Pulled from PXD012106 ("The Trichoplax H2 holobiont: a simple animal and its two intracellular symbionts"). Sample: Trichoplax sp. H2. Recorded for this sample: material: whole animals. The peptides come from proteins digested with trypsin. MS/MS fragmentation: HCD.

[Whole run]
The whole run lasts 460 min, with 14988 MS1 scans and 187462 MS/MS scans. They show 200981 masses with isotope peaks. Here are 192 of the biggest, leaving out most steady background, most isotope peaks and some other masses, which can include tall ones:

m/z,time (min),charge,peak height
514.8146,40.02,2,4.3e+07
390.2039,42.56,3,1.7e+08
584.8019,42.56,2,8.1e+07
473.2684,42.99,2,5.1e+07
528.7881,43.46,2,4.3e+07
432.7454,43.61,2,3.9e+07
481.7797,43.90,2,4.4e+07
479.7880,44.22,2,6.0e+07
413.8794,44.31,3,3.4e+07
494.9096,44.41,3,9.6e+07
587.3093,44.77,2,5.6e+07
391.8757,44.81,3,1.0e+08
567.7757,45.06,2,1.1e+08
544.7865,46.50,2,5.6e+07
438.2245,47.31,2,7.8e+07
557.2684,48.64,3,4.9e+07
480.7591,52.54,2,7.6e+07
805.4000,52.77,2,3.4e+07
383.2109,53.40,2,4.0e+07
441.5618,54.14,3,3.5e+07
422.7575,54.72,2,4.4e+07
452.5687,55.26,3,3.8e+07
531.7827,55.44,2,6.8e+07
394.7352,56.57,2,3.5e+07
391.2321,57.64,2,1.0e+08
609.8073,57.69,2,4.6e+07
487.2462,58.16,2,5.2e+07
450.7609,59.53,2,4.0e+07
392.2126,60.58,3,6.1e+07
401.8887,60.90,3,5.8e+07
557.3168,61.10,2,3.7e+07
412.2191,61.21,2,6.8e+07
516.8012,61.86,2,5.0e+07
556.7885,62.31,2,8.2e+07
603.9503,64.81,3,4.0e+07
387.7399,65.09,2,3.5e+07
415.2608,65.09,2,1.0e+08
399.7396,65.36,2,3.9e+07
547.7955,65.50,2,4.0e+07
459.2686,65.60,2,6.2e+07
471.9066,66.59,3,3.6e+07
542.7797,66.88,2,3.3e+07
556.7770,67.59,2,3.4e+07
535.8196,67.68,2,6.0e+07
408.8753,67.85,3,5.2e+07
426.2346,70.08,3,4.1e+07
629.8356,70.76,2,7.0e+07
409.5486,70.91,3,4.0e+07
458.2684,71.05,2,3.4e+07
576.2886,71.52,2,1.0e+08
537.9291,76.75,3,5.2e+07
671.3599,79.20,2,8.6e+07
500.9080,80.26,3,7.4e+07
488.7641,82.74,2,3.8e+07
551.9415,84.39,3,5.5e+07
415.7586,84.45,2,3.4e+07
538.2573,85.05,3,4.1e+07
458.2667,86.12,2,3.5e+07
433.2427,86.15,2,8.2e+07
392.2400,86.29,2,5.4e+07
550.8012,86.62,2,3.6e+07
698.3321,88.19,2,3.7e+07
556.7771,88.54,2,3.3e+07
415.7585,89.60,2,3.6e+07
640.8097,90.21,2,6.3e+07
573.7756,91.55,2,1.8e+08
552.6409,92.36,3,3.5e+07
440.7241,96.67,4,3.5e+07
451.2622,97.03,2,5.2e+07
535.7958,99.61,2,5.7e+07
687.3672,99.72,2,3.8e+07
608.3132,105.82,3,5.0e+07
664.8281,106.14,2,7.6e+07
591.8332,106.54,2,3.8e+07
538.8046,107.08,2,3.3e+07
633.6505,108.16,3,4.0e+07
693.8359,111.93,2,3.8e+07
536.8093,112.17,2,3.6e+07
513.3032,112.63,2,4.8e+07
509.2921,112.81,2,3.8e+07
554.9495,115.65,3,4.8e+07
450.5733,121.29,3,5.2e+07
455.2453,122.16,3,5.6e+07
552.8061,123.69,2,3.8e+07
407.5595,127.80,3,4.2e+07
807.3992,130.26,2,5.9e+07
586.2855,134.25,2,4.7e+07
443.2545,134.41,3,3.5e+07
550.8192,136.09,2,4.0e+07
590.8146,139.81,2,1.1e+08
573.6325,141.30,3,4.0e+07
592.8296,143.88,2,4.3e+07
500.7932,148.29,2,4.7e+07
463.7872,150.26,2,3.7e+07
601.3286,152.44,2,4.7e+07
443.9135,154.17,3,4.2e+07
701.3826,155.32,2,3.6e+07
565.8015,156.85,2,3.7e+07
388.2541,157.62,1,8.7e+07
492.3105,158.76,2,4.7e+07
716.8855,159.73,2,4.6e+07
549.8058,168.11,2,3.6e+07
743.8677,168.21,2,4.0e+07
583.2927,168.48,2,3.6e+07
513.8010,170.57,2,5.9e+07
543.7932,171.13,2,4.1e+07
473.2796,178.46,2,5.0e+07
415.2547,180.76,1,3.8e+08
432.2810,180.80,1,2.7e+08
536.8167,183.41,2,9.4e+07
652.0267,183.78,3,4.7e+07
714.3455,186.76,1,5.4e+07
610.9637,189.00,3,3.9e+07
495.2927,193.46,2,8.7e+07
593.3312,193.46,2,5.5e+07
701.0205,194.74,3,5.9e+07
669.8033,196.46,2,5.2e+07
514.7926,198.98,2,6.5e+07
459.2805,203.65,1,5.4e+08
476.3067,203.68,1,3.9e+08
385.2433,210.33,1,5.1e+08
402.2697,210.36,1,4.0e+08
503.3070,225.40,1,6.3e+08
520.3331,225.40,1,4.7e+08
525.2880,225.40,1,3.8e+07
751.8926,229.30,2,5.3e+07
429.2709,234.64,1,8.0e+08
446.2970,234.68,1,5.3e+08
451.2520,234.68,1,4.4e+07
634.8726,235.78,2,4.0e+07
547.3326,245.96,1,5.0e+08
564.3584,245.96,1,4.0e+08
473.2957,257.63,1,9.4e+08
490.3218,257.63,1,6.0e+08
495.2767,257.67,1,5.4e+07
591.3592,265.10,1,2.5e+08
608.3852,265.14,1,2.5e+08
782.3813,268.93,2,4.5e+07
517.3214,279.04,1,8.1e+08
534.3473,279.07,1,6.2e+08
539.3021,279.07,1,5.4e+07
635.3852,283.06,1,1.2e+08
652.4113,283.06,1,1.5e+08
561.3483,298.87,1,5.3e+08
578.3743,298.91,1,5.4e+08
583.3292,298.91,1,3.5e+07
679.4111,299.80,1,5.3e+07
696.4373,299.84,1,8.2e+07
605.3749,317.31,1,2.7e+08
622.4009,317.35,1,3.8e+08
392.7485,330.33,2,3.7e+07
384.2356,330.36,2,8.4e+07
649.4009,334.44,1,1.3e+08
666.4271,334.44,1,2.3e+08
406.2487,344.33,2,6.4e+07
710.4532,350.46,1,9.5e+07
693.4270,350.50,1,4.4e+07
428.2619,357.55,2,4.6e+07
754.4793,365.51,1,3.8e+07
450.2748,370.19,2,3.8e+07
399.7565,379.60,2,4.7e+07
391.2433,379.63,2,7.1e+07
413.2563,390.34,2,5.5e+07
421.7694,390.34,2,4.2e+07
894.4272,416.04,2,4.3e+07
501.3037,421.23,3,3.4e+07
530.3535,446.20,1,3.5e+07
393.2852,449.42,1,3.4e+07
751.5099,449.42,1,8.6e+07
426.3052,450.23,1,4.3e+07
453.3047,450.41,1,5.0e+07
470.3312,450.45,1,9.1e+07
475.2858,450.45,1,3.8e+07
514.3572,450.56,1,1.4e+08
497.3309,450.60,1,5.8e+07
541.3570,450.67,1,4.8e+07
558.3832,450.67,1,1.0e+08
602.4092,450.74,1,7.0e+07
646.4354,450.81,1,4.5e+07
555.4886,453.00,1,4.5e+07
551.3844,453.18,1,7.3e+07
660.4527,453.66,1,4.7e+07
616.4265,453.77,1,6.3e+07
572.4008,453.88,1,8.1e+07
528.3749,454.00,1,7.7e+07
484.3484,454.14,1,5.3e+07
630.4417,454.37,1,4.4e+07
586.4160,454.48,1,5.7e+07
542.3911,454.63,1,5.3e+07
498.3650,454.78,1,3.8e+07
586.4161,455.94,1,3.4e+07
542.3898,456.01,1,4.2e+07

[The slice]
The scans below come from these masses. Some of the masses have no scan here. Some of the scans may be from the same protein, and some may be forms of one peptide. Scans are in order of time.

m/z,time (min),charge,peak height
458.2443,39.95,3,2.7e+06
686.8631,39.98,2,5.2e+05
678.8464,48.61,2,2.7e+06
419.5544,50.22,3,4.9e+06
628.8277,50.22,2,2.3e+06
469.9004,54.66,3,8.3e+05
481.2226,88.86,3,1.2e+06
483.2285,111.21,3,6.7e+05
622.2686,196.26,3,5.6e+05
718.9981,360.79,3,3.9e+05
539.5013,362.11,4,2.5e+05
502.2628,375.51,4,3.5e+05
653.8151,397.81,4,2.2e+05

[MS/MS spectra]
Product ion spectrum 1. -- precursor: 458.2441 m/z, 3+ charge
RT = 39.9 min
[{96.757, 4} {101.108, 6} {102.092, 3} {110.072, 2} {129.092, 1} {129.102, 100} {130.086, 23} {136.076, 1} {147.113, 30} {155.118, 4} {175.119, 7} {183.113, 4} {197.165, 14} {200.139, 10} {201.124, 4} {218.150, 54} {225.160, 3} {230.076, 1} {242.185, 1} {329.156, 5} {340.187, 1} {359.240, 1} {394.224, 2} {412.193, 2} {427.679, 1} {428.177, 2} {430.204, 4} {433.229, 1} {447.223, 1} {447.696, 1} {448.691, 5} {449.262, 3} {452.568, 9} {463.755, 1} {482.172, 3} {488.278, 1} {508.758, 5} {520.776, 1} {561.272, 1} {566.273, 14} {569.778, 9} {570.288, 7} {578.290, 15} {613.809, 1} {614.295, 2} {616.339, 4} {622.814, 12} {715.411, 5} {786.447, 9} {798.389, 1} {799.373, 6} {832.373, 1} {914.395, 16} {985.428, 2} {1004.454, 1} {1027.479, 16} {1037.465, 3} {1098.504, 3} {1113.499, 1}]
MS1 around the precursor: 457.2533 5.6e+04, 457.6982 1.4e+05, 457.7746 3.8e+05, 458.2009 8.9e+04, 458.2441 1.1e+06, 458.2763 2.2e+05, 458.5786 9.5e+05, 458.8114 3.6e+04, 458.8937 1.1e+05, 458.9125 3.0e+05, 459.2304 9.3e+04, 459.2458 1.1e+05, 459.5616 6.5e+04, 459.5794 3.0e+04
Fragment ions:
* 101.108 = a1
* 129.102 = y1-H2O
* 130.086 = y1-NH3
* 147.113 = y1
* 200.139 = y2-H2O
* 201.124 = y2-NH3
* 218.150 = y2
* 225.160 = b2-NH3
* 230.076 = int DN
* 242.185 = b2
* 340.187 = b3-NH3
* 394.224 = y7++
* 447.223 = y4
* 452.568 = precursor-NH3+++
* 463.755 = b8++
* 508.758 = y9++
* 520.776 = b9++
* 566.273 = y10++
* 569.778 = b10-NH3++
* 578.290 = b10++
* 613.809 = b11++
* 614.295 = y11-NH3++
* 622.814 = y11++
Proposed peptides:
1) KIDNDRLANDAK, 99%
From: Reticulocalbin-3 (TRIADDRAFT_37183, B3RNM3, Trichoplax adhaerens)

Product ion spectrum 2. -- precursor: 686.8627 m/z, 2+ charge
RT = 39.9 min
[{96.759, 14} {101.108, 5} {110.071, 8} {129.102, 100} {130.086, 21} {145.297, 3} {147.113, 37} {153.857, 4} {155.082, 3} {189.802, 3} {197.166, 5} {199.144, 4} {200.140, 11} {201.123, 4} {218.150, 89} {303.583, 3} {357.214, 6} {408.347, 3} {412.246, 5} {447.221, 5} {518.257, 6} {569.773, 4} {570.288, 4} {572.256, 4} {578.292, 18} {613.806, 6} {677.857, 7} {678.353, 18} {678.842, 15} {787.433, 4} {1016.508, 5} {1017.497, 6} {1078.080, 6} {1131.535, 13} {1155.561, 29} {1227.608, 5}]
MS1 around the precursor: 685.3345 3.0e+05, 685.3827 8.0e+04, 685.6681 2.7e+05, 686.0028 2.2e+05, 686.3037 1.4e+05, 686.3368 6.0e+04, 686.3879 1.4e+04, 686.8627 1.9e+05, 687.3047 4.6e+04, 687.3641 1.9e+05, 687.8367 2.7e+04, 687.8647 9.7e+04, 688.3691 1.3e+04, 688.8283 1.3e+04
Same neutral mass as scan 1, in a different charge state and at about the same time. The peaks in common include scan 1's b10++, b11++, y1, y2 and y4.
Fragment ions:
* 101.108 = a1
* 129.102 = y1-H2O
* 130.086 = y1-NH3
* 147.113 = y1
* 200.140 = y2-H2O
* 201.123 = y2-NH3
* 218.150 = y2
* 357.214 = b3
* 447.221 = y4
* 518.257 = y5
* 569.773 = b10-NH3++
* 578.292 = b10++
* 613.806 = b11++
* 677.857 = precursor-H2O++
* 678.353 = precursor-NH3++
* 787.433 = y7
* 1016.508 = y9
* 1131.535 = y10
* 1155.561 = b10
* 1227.608 = y11-NH3
Proposed peptides:
1) KIDNDRLANDAK, 99%
From: Reticulocalbin-3 (TRIADDRAFT_37183, B3RNM3, Trichoplax adhaerens)

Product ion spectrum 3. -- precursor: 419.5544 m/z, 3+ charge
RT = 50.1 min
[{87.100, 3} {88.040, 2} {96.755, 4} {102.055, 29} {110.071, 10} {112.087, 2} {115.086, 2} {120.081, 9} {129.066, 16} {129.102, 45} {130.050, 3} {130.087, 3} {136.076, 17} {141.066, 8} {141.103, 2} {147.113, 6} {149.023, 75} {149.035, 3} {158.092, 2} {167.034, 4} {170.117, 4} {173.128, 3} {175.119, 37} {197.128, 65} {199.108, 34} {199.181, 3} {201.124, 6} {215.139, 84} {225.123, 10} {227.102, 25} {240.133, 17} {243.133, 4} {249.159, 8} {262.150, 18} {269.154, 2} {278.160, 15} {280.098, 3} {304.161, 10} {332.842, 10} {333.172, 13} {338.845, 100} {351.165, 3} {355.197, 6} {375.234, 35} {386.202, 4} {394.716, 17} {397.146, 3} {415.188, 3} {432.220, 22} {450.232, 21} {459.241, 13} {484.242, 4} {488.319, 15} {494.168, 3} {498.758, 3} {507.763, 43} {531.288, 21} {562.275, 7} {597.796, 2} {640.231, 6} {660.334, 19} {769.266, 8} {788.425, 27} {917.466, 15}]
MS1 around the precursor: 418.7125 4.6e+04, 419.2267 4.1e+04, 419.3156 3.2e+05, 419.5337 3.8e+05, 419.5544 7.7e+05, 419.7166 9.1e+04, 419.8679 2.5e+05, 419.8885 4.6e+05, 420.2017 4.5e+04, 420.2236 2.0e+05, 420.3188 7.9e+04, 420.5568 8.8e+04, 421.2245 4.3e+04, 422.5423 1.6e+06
Fragment ions:
* 102.055 = a1
* 112.087 = Imm-R-NH3
* 158.092 = y1-NH3
* 175.119 = y1
* 215.139 = a2
* 225.123 = b2-H2O
* 243.133 = b2
* 304.161 = y2
* 338.845 = y8+++
* 355.197 = int PEK
* 386.202 = y6-NH3++
* 394.716 = y6++
* 432.220 = y3
* 450.232 = y7-H2O++
* 459.241 = y7++
* 484.242 = int PEKE
* 498.758 = y8-H2O++
* 507.763 = y8++
* 531.288 = y4
* 660.334 = y5
* 788.425 = y6
* 917.466 = y7
Proposed peptides:
1) ELPEKEVQER, 99%
From: Reticulocalbin-3 (TRIADDRAFT_37183, B3RNM3, Trichoplax adhaerens)
Probable co-eluting peptide: GSHDNEEIISR (3+, m/z 419.53): y2 262.150, y3 375.234, b4 397.146, y4 488.319, b6 640.231

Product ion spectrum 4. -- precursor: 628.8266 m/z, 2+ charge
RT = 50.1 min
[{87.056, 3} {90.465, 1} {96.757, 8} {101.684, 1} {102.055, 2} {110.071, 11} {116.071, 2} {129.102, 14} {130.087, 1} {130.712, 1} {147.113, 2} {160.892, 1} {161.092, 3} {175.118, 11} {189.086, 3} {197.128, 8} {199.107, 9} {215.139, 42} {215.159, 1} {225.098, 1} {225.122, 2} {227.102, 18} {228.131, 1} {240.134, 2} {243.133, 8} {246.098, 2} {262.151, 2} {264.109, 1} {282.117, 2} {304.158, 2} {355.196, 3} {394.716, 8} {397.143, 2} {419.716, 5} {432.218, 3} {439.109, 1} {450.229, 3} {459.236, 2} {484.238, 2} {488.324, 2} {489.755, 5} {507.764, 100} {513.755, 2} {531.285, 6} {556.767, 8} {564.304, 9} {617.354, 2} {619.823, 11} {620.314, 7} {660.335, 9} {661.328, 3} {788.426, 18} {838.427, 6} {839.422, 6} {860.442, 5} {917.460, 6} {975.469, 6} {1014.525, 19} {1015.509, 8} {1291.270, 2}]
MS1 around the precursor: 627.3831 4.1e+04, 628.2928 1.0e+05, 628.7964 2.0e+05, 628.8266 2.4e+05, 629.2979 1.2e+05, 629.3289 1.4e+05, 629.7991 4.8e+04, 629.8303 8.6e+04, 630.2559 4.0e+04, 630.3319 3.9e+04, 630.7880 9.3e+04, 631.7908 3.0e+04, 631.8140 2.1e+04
Same neutral mass as scan 3, at another charge and at about the same time. Shared peaks include scan 3's y3, y4, y5, y6, y6++, y7, y7++ and y8++.
Fragment ions:
* 102.055 = a1
* 175.118 = y1
* 199.107 = int PE-CO
* 215.139 = a2
* 225.122 = b2-H2O
* 227.102 = int PE
* 228.131 = int VQ
* 243.133 = b2
* 304.158 = y2
* 355.196 = int PEK
* 394.716 = y6++
* 432.218 = y3
* 450.229 = y7-H2O++
* 459.236 = y7++
* 484.238 = int PEKE
* 507.764 = y8++
* 531.285 = y4
* 564.304 = y9++
* 619.823 = precursor-H2O++
* 620.314 = precursor-NH3++
* 660.335 = y5
* 788.426 = y6
* 917.460 = y7
* 1014.525 = y8
Proposed peptides:
1) ELPEKEVQER, 99%
From: Reticulocalbin-3 (TRIADDRAFT_37183, B3RNM3, Trichoplax adhaerens)

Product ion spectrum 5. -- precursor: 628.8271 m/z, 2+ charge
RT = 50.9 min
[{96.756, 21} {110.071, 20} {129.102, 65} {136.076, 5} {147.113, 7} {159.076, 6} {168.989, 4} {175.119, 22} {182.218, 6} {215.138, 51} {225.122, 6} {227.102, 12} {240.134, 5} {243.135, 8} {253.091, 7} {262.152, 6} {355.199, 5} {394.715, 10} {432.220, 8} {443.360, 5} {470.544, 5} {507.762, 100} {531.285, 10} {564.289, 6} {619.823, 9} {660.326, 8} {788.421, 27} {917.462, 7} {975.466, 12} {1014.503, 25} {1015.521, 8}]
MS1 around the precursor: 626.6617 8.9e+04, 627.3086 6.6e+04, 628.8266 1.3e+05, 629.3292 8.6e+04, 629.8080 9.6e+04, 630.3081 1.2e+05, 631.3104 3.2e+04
The same precursor as scan 4. Shared peaks include that scan's y3, y4, y5, y6, y6++, y7, y8 and y8++.
Fragment ions:
* 175.119 = y1
* 215.138 = a2
* 225.122 = b2-H2O
* 227.102 = int PE
* 243.135 = b2
* 394.715 = y6++
* 432.220 = y3
* 507.762 = y8++
* 531.285 = y4
* 619.823 = precursor-H2O++
* 660.326 = y5
* 788.421 = y6
* 917.462 = y7
* 1014.503 = y8
Proposed peptides:
1) ELPEKEVQER, 99%
From: Reticulocalbin-3 (TRIADDRAFT_37183, B3RNM3, Trichoplax adhaerens)

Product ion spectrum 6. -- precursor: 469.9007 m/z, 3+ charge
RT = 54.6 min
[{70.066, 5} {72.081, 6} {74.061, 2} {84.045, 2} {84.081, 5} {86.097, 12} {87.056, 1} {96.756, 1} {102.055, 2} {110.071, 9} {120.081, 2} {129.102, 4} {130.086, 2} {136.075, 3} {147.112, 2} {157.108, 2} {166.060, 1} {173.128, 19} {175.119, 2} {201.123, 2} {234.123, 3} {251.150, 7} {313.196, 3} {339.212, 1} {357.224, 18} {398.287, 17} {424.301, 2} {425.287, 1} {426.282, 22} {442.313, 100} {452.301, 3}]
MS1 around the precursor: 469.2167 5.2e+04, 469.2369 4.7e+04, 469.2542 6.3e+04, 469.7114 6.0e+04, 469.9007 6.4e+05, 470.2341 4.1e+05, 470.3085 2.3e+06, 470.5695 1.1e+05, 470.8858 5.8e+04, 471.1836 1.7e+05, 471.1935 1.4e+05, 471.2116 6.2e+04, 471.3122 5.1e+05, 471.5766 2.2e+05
Fragment ions:
* 72.081 = Imm-V
* 74.061 = y1++
* 84.045 = Imm-Q-NH3
* 84.081 = Imm-K-NH3
* 86.097 = Imm-L/I
* 110.071 = Imm-H
* 129.102 = y1-H2O
* 130.086 = y1-NH3
* 147.112 = y1
* 173.128 = a2
* 201.123 = b2
Proposed peptides:
1) SLLHQVDTDHDK, 60%
2) another sequence or form, 40%
From: Reticulocalbin-3 (TRIADDRAFT_37183, B3RNM3, Trichoplax adhaerens), if the peptide is right

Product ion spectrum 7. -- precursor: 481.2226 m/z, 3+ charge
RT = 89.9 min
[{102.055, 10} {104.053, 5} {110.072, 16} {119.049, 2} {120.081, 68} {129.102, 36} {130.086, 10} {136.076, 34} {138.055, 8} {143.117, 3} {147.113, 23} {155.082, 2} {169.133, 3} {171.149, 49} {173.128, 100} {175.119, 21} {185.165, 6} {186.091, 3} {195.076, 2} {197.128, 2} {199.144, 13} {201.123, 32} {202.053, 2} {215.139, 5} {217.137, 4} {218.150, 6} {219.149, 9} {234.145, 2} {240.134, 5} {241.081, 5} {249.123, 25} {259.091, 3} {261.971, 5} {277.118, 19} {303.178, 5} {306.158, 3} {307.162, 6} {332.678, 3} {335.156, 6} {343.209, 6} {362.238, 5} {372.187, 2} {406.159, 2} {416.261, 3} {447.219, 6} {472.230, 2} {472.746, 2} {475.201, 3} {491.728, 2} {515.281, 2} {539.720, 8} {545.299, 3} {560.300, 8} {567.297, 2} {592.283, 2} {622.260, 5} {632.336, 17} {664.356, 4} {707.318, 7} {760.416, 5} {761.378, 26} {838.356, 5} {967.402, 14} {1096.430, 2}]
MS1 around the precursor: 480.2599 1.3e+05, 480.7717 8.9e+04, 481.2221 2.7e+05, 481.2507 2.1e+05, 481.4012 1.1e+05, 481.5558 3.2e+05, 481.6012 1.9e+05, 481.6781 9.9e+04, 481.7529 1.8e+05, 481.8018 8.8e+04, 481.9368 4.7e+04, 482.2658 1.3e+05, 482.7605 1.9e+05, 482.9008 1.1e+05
Fragment ions:
* 102.055 = Imm-E
* 104.053 = Imm-M
* 120.081 = Imm-F
* 129.102 = y1-H2O
* 130.086 = y1-NH3
* 147.113 = y1
* 171.149 = a2
* 199.144 = b2
* 234.145 = y2
* 362.238 = y3
* 406.159 = int FEE
* 475.201 = y8-H2O++
* 539.720 = y9-H2O++
* 592.283 = y5
* 622.260 = y10++
* 707.318 = y6
* 838.356 = y7
* 967.402 = y8
* 1096.430 = y9
Proposed peptides:
1) VVFEEMDDDKSK, 99%
From: Reticulocalbin-3 (TRIADDRAFT_37183, B3RNM3, Trichoplax adhaerens)

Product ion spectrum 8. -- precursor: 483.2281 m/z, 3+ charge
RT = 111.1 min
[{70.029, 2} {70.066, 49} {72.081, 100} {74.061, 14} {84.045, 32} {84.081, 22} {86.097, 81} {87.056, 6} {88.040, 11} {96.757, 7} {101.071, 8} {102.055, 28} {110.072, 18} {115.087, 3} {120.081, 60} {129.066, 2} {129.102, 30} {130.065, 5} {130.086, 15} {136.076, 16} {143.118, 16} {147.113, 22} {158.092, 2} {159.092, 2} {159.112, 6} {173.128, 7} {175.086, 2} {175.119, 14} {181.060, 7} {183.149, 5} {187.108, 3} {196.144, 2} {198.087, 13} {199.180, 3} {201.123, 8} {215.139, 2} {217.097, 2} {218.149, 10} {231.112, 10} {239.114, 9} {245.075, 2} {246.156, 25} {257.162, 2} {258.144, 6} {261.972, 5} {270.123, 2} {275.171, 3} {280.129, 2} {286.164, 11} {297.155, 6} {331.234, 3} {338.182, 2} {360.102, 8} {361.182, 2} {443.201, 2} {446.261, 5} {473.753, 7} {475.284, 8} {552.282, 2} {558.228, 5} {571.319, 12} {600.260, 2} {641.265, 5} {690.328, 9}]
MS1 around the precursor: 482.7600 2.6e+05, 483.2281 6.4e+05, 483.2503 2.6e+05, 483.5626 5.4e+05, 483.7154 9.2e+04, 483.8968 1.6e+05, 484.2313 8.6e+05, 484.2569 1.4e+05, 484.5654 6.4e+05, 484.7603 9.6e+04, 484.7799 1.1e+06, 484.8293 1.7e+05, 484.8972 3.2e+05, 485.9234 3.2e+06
Fragment ions:
* 72.081 = Imm-V
* 74.061 = y1++
* 84.045 = Imm-E-H2O
* 84.081 = Imm-K-NH3
* 86.097 = Imm-L/I
* 88.040 = Imm-D
* 102.055 = Imm-E
* 110.072 = Imm-H
* 120.081 = Imm-F
* 129.102 = y1-H2O
* 130.086 = y1-NH3
* 147.113 = y1
* 201.123 = y2-NH3
* 218.149 = y2
* 239.114 = b2
* 245.075 = int DE
* 331.234 = y3
* 360.102 = int DED
* 443.201 = b4
* 446.261 = y4
* 558.228 = b5
* 641.265 = b6-H2O
* 690.328 = y6
Proposed peptides:
1) HTFGDTVDEDIAK, 99%
From: Reticulocalbin-3 (TRIADDRAFT_37183, B3RNM3, Trichoplax adhaerens)

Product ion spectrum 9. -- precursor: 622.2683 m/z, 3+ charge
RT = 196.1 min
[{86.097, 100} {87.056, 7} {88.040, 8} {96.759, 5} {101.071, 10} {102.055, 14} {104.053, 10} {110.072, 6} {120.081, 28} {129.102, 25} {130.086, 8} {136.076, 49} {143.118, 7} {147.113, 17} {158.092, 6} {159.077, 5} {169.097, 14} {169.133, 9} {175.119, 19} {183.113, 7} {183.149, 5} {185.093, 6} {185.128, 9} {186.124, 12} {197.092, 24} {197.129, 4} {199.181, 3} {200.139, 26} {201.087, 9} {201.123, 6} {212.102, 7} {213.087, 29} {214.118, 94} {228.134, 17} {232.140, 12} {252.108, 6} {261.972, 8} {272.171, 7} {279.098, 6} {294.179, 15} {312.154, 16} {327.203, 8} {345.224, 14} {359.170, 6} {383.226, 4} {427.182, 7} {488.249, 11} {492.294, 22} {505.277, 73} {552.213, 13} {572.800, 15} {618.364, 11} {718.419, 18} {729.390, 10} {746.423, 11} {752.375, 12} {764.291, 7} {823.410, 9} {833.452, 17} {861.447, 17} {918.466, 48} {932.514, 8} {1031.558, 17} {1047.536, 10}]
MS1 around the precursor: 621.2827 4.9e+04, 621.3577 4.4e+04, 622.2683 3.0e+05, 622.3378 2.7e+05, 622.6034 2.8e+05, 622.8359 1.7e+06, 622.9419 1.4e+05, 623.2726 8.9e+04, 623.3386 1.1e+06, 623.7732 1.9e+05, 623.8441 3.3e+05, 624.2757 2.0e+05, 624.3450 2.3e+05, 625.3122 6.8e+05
Fragment ions:
* 86.097 = Imm-L/I
* 87.056 = Imm-N
* 88.040 = a1
* 101.071 = Imm-Q
* 102.055 = Imm-E
* 104.053 = Imm-M
* 110.072 = Imm-H
* 120.081 = Imm-F
* 136.076 = Imm-Y
* 158.092 = y1-NH3
* 175.119 = y1
* 232.140 = y2
* 345.224 = y3
* 492.294 = y4
* 552.213 = b5
* 752.375 = y6
* 764.291 = b7
* 823.410 = y7
Proposed peptides:
1) DGQHNPDYDAEMFLGR, 99%
From: Reticulocalbin-3 (TRIADDRAFT_37183, B3RNM3, Trichoplax adhaerens)
Probable co-eluting peptide: VNLGDQLPNFK (2+, m/z 622.84): y1 147.113, b2 214.118, y2 294.179, b3 327.203, y4 505.277, y5 618.364, y6 746.423, y7 861.447, y8 918.466

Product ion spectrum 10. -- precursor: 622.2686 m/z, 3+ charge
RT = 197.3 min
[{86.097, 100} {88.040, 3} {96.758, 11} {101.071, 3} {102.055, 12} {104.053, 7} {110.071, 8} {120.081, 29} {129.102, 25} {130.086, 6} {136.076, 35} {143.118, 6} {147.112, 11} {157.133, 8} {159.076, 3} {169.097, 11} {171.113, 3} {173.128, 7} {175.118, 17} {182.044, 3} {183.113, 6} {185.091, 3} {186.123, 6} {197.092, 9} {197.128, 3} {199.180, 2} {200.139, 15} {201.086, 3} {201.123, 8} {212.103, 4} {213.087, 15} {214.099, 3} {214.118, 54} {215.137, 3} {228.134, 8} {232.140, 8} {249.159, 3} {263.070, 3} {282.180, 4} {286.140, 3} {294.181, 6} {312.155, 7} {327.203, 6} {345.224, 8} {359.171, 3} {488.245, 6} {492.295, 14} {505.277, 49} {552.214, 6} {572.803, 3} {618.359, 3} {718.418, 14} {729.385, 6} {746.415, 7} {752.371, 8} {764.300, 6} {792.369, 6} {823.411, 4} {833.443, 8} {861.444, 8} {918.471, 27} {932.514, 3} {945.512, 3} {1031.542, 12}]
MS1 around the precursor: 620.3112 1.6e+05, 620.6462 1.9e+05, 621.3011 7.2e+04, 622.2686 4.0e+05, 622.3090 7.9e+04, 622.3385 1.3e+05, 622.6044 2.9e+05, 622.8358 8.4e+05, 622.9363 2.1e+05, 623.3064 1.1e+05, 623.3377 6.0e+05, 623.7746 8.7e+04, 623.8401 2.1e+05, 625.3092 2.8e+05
Same precursor as scan 9. The peaks in common include that scan's b5, b7, y1, y2, y3, y4, y6 and y7.
Fragment ions:
* 86.097 = Imm-L/I
* 88.040 = a1
* 101.071 = Imm-Q
* 102.055 = Imm-E
* 104.053 = Imm-M
* 110.071 = Imm-H
* 120.081 = Imm-F
* 136.076 = Imm-Y
* 175.118 = y1
* 232.140 = y2
* 345.224 = y3
* 492.295 = y4
* 552.214 = b5
* 752.371 = y6
* 764.300 = b7
* 823.411 = y7
Proposed peptides:
1) DGQHNPDYDAEMFLGR, 99%
From: Reticulocalbin-3 (TRIADDRAFT_37183, B3RNM3, Trichoplax adhaerens)
Probable co-eluting peptide: VNLGDQLPNFK (2+, m/z 622.84): y1 147.112, b2 214.118, y2 294.181, b3 327.203, y4 505.277, y5 618.359, y6 746.415, y7 861.444, y8 918.471

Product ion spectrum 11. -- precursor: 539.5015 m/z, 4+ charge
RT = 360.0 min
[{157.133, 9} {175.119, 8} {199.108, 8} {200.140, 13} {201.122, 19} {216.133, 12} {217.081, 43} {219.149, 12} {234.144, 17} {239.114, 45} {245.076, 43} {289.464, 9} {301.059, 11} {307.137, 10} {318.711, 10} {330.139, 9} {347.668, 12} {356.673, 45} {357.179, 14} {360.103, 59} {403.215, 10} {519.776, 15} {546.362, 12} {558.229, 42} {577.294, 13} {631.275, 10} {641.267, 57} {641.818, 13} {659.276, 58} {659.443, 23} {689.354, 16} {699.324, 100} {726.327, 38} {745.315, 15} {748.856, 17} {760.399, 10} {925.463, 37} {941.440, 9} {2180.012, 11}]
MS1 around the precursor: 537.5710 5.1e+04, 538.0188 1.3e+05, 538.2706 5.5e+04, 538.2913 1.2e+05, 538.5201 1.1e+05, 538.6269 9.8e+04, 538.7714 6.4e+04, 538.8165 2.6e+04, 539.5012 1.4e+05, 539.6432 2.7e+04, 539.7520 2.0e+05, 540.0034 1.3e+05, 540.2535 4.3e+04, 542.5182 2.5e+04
Relative to scan 8, this peptide measures about 707.31 Da heavier. The peaks in common include scan 8's b2 and b5. Moved by the same mass: that scan's y2 to 925.463 (y8 here).
Fragment ions:
* 200.140 = int AK
* 201.122 = int TV
* 216.133 = y2-H2O
* 217.081 = int DT
* 234.144 = y2
* 239.114 = b2
* 245.076 = int DE
* 330.139 = b6++
* 360.103 = int DED
* 519.776 = y9++
* 558.229 = b5
* 577.294 = y10++
* 641.267 = b6-H2O
* 659.276 = b6
* 699.324 = y12++
* 726.327 = y6
* 748.856 = y13++
* 925.463 = y8
Proposed peptides:
1) HTFGDTVDEDIAKSEEFSK, 99%
From: Reticulocalbin-3 (TRIADDRAFT_37183, B3RNM3, Trichoplax adhaerens)

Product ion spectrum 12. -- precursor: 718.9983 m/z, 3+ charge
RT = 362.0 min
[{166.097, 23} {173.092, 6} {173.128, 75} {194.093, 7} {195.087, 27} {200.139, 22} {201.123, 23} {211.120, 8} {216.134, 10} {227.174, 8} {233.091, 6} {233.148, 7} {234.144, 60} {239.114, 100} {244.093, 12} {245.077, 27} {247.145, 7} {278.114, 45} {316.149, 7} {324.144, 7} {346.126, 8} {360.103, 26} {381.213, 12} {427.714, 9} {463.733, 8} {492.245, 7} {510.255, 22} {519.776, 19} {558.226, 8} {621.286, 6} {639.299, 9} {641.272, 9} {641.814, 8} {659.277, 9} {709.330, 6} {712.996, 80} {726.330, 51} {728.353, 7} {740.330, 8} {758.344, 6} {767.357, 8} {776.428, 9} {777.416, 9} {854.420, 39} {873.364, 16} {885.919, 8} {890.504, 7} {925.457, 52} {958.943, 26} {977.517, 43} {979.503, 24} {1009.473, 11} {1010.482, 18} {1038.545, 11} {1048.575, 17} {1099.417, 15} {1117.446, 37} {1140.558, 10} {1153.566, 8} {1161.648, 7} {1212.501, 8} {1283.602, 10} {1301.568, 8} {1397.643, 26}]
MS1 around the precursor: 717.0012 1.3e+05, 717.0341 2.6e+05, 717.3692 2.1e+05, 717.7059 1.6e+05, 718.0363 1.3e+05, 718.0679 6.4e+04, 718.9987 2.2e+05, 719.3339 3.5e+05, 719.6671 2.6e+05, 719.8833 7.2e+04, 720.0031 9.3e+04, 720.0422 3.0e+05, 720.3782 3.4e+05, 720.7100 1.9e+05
The same neutral mass as scan 11, in a different charge state, but 2 min later. The peaks in common include that scan's b2, b5, b6, y2, y6, y8 and y9++.
Fragment ions:
* 173.128 = int TV-CO
* 200.139 = int AK
* 201.123 = int TV
* 211.120 = a2
* 216.134 = y2-H2O
* 234.144 = y2
* 239.114 = b2
* 245.077 = int DE
* 316.149 = int DTV
* 346.126 = int SEE
* 360.103 = int DED
* 381.213 = y3
* 427.714 = y7++
* 492.245 = y4-H2O
* 510.255 = y4
* 519.776 = y9++
* 558.226 = b5
* 621.286 = y5-H2O
* 639.299 = y5
* 641.272 = b6-H2O
* 641.814 = y11++
* 659.277 = b6
* 712.996 = precursor-H2O+++
* 726.330 = y6
* 740.330 = b7-H2O
* 758.344 = b7
* 854.420 = y7
* 873.364 = b8
* 925.457 = y8
* 958.943 = y17++
* 1009.473 = y18++
* 1038.545 = y9
* 1099.417 = b10-H2O
* 1117.446 = b10
* 1153.566 = y10
* 1212.501 = b11-H2O
* 1301.568 = b12
* 1397.643 = y12
Proposed peptides:
1) HTFGDTVDEDIAKSEEFSK, 99%
From: Reticulocalbin-3 (TRIADDRAFT_37183, B3RNM3, Trichoplax adhaerens)

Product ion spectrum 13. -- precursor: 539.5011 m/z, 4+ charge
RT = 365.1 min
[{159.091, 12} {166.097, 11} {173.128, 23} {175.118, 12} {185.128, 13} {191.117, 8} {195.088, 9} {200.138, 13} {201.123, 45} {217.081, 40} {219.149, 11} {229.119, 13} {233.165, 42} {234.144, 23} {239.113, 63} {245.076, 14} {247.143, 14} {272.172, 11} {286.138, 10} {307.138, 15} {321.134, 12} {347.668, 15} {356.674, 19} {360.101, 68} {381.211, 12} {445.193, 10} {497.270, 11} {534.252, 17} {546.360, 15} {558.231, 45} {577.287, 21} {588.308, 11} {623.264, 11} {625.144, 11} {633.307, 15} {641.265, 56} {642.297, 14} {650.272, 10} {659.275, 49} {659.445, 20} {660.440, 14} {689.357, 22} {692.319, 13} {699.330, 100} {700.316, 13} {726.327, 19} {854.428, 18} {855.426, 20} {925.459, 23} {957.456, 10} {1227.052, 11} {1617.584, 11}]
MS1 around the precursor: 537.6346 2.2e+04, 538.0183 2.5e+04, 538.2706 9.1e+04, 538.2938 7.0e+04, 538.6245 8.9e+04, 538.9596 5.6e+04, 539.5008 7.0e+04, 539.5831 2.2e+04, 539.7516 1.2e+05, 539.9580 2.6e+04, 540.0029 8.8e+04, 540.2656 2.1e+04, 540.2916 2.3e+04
The same precursor as scan 11, but 5 min later. Recurring here: scan 11's b2, b5, b6, y2, y6, y8, y10++ and y12++.
Fragment ions:
* 173.128 = int TV-CO
* 185.128 = int IA
* 200.138 = int AK
* 201.123 = int TV
* 217.081 = int DT
* 229.119 = int DI
* 234.144 = y2
* 239.113 = b2
* 245.076 = int DE
* 321.134 = b6-H2O++
* 360.101 = int DED
* 381.211 = y3
* 445.193 = int TVDE
* 558.231 = b5
* 577.287 = y10++
* 633.307 = y11-NH3++
* 641.265 = b6-H2O
* 659.275 = b6
* 699.330 = y12++
* 726.327 = y6
* 854.428 = y7
* 855.426 = y7 13C
* 925.459 = y8
Proposed peptides:
1) HTFGDTVDEDIAKSEEFSK, 99%
From: Reticulocalbin-3 (TRIADDRAFT_37183, B3RNM3, Trichoplax adhaerens)

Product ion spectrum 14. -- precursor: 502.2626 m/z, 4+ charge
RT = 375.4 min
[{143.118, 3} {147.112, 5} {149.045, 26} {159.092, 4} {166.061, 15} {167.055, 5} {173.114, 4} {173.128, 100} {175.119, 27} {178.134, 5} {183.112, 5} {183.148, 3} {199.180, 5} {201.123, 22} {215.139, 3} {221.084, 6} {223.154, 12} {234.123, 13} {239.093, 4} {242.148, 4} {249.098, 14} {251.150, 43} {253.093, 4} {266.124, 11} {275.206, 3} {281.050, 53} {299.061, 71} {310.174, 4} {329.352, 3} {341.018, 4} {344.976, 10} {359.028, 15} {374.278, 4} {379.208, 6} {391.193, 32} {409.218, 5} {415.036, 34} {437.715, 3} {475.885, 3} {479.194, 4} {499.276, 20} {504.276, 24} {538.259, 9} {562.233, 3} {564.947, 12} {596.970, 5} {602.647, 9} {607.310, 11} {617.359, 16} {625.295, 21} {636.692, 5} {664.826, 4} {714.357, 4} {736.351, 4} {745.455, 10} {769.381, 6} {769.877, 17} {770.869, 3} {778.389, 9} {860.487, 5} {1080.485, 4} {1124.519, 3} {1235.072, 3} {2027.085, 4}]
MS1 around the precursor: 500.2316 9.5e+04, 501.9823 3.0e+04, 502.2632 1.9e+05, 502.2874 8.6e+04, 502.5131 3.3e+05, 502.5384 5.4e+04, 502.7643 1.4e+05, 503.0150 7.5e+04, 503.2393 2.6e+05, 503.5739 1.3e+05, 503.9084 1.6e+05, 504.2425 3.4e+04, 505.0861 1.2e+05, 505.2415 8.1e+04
Fragment ions:
* 173.128 = a2
* 175.119 = y1
* 183.112 = b2-H2O
* 201.123 = b2
* 223.154 = int LH-CO
* 251.150 = int LH
* 253.093 = int DH
* 266.124 = int HQ
* 379.208 = int LHQ
* 391.193 = y3
* 499.276 = y8++
* 504.276 = y4
* 564.947 = y14+++
* 602.647 = y15+++
* 607.310 = y10++
* 617.359 = y5
* 664.826 = y11++
* 714.357 = y12++
* 745.455 = y6
* 769.381 = y13-H2O++
* 769.877 = y13-NH3++
* 778.389 = y13++
* 860.487 = y7
Proposed peptides:
1) SLLHQVDTDHDKIISER, 99%
From: Reticulocalbin-3 (TRIADDRAFT_37183, B3RNM3, Trichoplax adhaerens)
Probable co-eluting peptide: SKIEDYFSEFSR (3+, m/z 503.24): y3 409.218, y4 538.259, y5 625.295, b6 736.351

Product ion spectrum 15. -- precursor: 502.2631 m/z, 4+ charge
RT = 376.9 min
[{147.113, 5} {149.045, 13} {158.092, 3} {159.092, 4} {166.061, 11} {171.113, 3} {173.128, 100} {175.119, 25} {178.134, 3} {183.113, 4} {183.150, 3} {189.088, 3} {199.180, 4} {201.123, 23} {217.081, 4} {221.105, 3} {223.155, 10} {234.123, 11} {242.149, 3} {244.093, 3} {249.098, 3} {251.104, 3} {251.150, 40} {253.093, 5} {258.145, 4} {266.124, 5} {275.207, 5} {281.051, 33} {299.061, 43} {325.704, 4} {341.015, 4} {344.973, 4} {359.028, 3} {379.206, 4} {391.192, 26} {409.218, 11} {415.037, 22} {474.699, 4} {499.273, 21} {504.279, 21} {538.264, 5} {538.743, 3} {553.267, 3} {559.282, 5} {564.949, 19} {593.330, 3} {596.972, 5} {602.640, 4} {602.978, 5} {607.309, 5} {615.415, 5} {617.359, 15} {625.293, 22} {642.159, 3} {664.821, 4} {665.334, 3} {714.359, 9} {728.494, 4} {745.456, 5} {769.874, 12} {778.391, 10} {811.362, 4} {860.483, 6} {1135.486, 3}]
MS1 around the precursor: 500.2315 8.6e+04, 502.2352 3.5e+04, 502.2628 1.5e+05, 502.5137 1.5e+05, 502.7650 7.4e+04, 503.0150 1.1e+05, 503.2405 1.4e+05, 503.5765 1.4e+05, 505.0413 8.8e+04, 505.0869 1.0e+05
Same precursor as scan 14, but 2 min later. The peaks in common include that scan's y7, y8++, y10++, y11++, y12++, y13++, y14+++ and y15+++.
Fragment ions:
* 158.092 = y1-NH3
* 173.128 = a2
* 175.119 = y1
* 183.113 = b2-H2O
* 189.088 = int DT-CO
* 201.123 = b2
* 217.081 = int DT
* 223.155 = int LH-CO
* 251.150 = int LH
* 253.093 = int DH
* 266.124 = int HQ
* 379.206 = int LHQ
* 391.192 = y3
* 499.273 = y8++
* 504.279 = y4
* 564.949 = y14+++
* 602.640 = y15+++
* 602.978 = y15+++ 13C
* 607.309 = y10++
* 617.359 = y5
* 664.821 = y11++
* 714.359 = y12++
* 745.456 = y6
* 769.874 = y13-NH3++
* 778.391 = y13++
* 860.483 = y7
Proposed peptides:
1) SLLHQVDTDHDKIISER, 99%
From: Reticulocalbin-3 (TRIADDRAFT_37183, B3RNM3, Trichoplax adhaerens)

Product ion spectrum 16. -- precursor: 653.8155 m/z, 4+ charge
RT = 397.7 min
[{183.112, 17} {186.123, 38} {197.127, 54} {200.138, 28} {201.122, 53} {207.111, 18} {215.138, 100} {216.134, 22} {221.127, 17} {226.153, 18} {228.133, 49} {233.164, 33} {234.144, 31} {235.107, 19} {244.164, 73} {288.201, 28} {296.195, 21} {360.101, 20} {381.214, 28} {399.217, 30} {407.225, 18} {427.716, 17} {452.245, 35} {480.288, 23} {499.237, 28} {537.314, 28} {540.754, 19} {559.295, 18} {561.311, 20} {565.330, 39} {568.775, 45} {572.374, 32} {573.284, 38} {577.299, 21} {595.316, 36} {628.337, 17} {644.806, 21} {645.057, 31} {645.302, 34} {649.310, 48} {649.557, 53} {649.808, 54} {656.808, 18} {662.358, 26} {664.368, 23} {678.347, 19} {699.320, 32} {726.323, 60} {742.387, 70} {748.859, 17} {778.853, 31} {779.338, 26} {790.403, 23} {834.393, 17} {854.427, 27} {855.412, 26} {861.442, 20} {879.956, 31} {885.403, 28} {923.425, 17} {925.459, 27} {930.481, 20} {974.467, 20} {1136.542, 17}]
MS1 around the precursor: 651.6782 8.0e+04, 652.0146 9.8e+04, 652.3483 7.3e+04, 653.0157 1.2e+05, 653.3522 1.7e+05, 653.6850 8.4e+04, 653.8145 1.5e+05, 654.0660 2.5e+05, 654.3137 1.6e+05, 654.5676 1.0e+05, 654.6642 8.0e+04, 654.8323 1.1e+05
Compared with scan 11, this peptide measures about 457.26 Da heavier. Shared peaks include that scan's y2, y6, y8, y10++, y12++ and y13++.
Fragment ions:
* 215.138 = a2
* 216.134 = y2-H2O
* 234.144 = y2
* 360.101 = int DED
* 381.214 = y3
* 427.716 = y7++
* 499.237 = b9-H2O++
* 568.775 = y10-NH3++
* 577.299 = y10++
* 595.316 = b5
* 649.310 = precursor-H2O++++
* 649.557 = precursor-NH3++++
* 649.808 = precursor-NH3++++ 13C
* 656.808 = b12-H2O++
* 678.347 = b6-H2O
* 699.320 = y12++
* 726.323 = y6
* 748.859 = y13++
* 778.853 = b14-H2O++
* 779.338 = b14-NH3++
* 854.427 = y7
* 885.403 = y16++
* 925.459 = y8
* 1136.542 = y10-NH3
Proposed peptides:
1) EISKHTFGDTVDEDIAKSEEFSK, 90%
From: Reticulocalbin-3 (TRIADDRAFT_37183, B3RNM3, Trichoplax adhaerens)

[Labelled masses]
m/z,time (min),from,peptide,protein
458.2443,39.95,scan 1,KIDNDRLANDAK,Reticulocalbin-3 (B3RNM3)
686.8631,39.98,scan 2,KIDNDRLANDAK,Reticulocalbin-3 (B3RNM3)
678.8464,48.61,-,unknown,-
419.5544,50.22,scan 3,ELPEKEVQER,Reticulocalbin-3 (B3RNM3)
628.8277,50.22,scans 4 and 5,ELPEKEVQER,Reticulocalbin-3 (B3RNM3)
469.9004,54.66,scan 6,SLLHQVDTDHDK (uncertain),"Reticulocalbin-3 (B3RNM3), if the peptide is right"
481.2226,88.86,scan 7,VVFEEMDDDKSK,Reticulocalbin-3 (B3RNM3)
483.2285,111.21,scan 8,HTFGDTVDEDIAK,Reticulocalbin-3 (B3RNM3)
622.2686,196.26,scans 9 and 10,DGQHNPDYDAEMFLGR,Reticulocalbin-3 (B3RNM3)
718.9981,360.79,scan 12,HTFGDTVDEDIAKSEEFSK,Reticulocalbin-3 (B3RNM3)
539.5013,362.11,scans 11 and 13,HTFGDTVDEDIAKSEEFSK,Reticulocalbin-3 (B3RNM3)
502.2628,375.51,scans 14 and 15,SLLHQVDTDHDKIISER,Reticulocalbin-3 (B3RNM3)
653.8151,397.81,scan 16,EISKHTFGDTVDEDIAKSEEFSK,Reticulocalbin-3 (B3RNM3)

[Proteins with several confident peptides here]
- Scans 1, 2, 3, 4, 5, 7, 8, 9, 10, 11, 12, 13, 14, 15 and 16: 8 peptides of Reticulocalbin-3 (TRIADDRAFT_37183, B3RNM3, Trichoplax adhaerens). These scans cover residues 49-64, 72-81, 84-100, 108-131 and 137-159 of its 319 residues. Scan 6 may belong here too.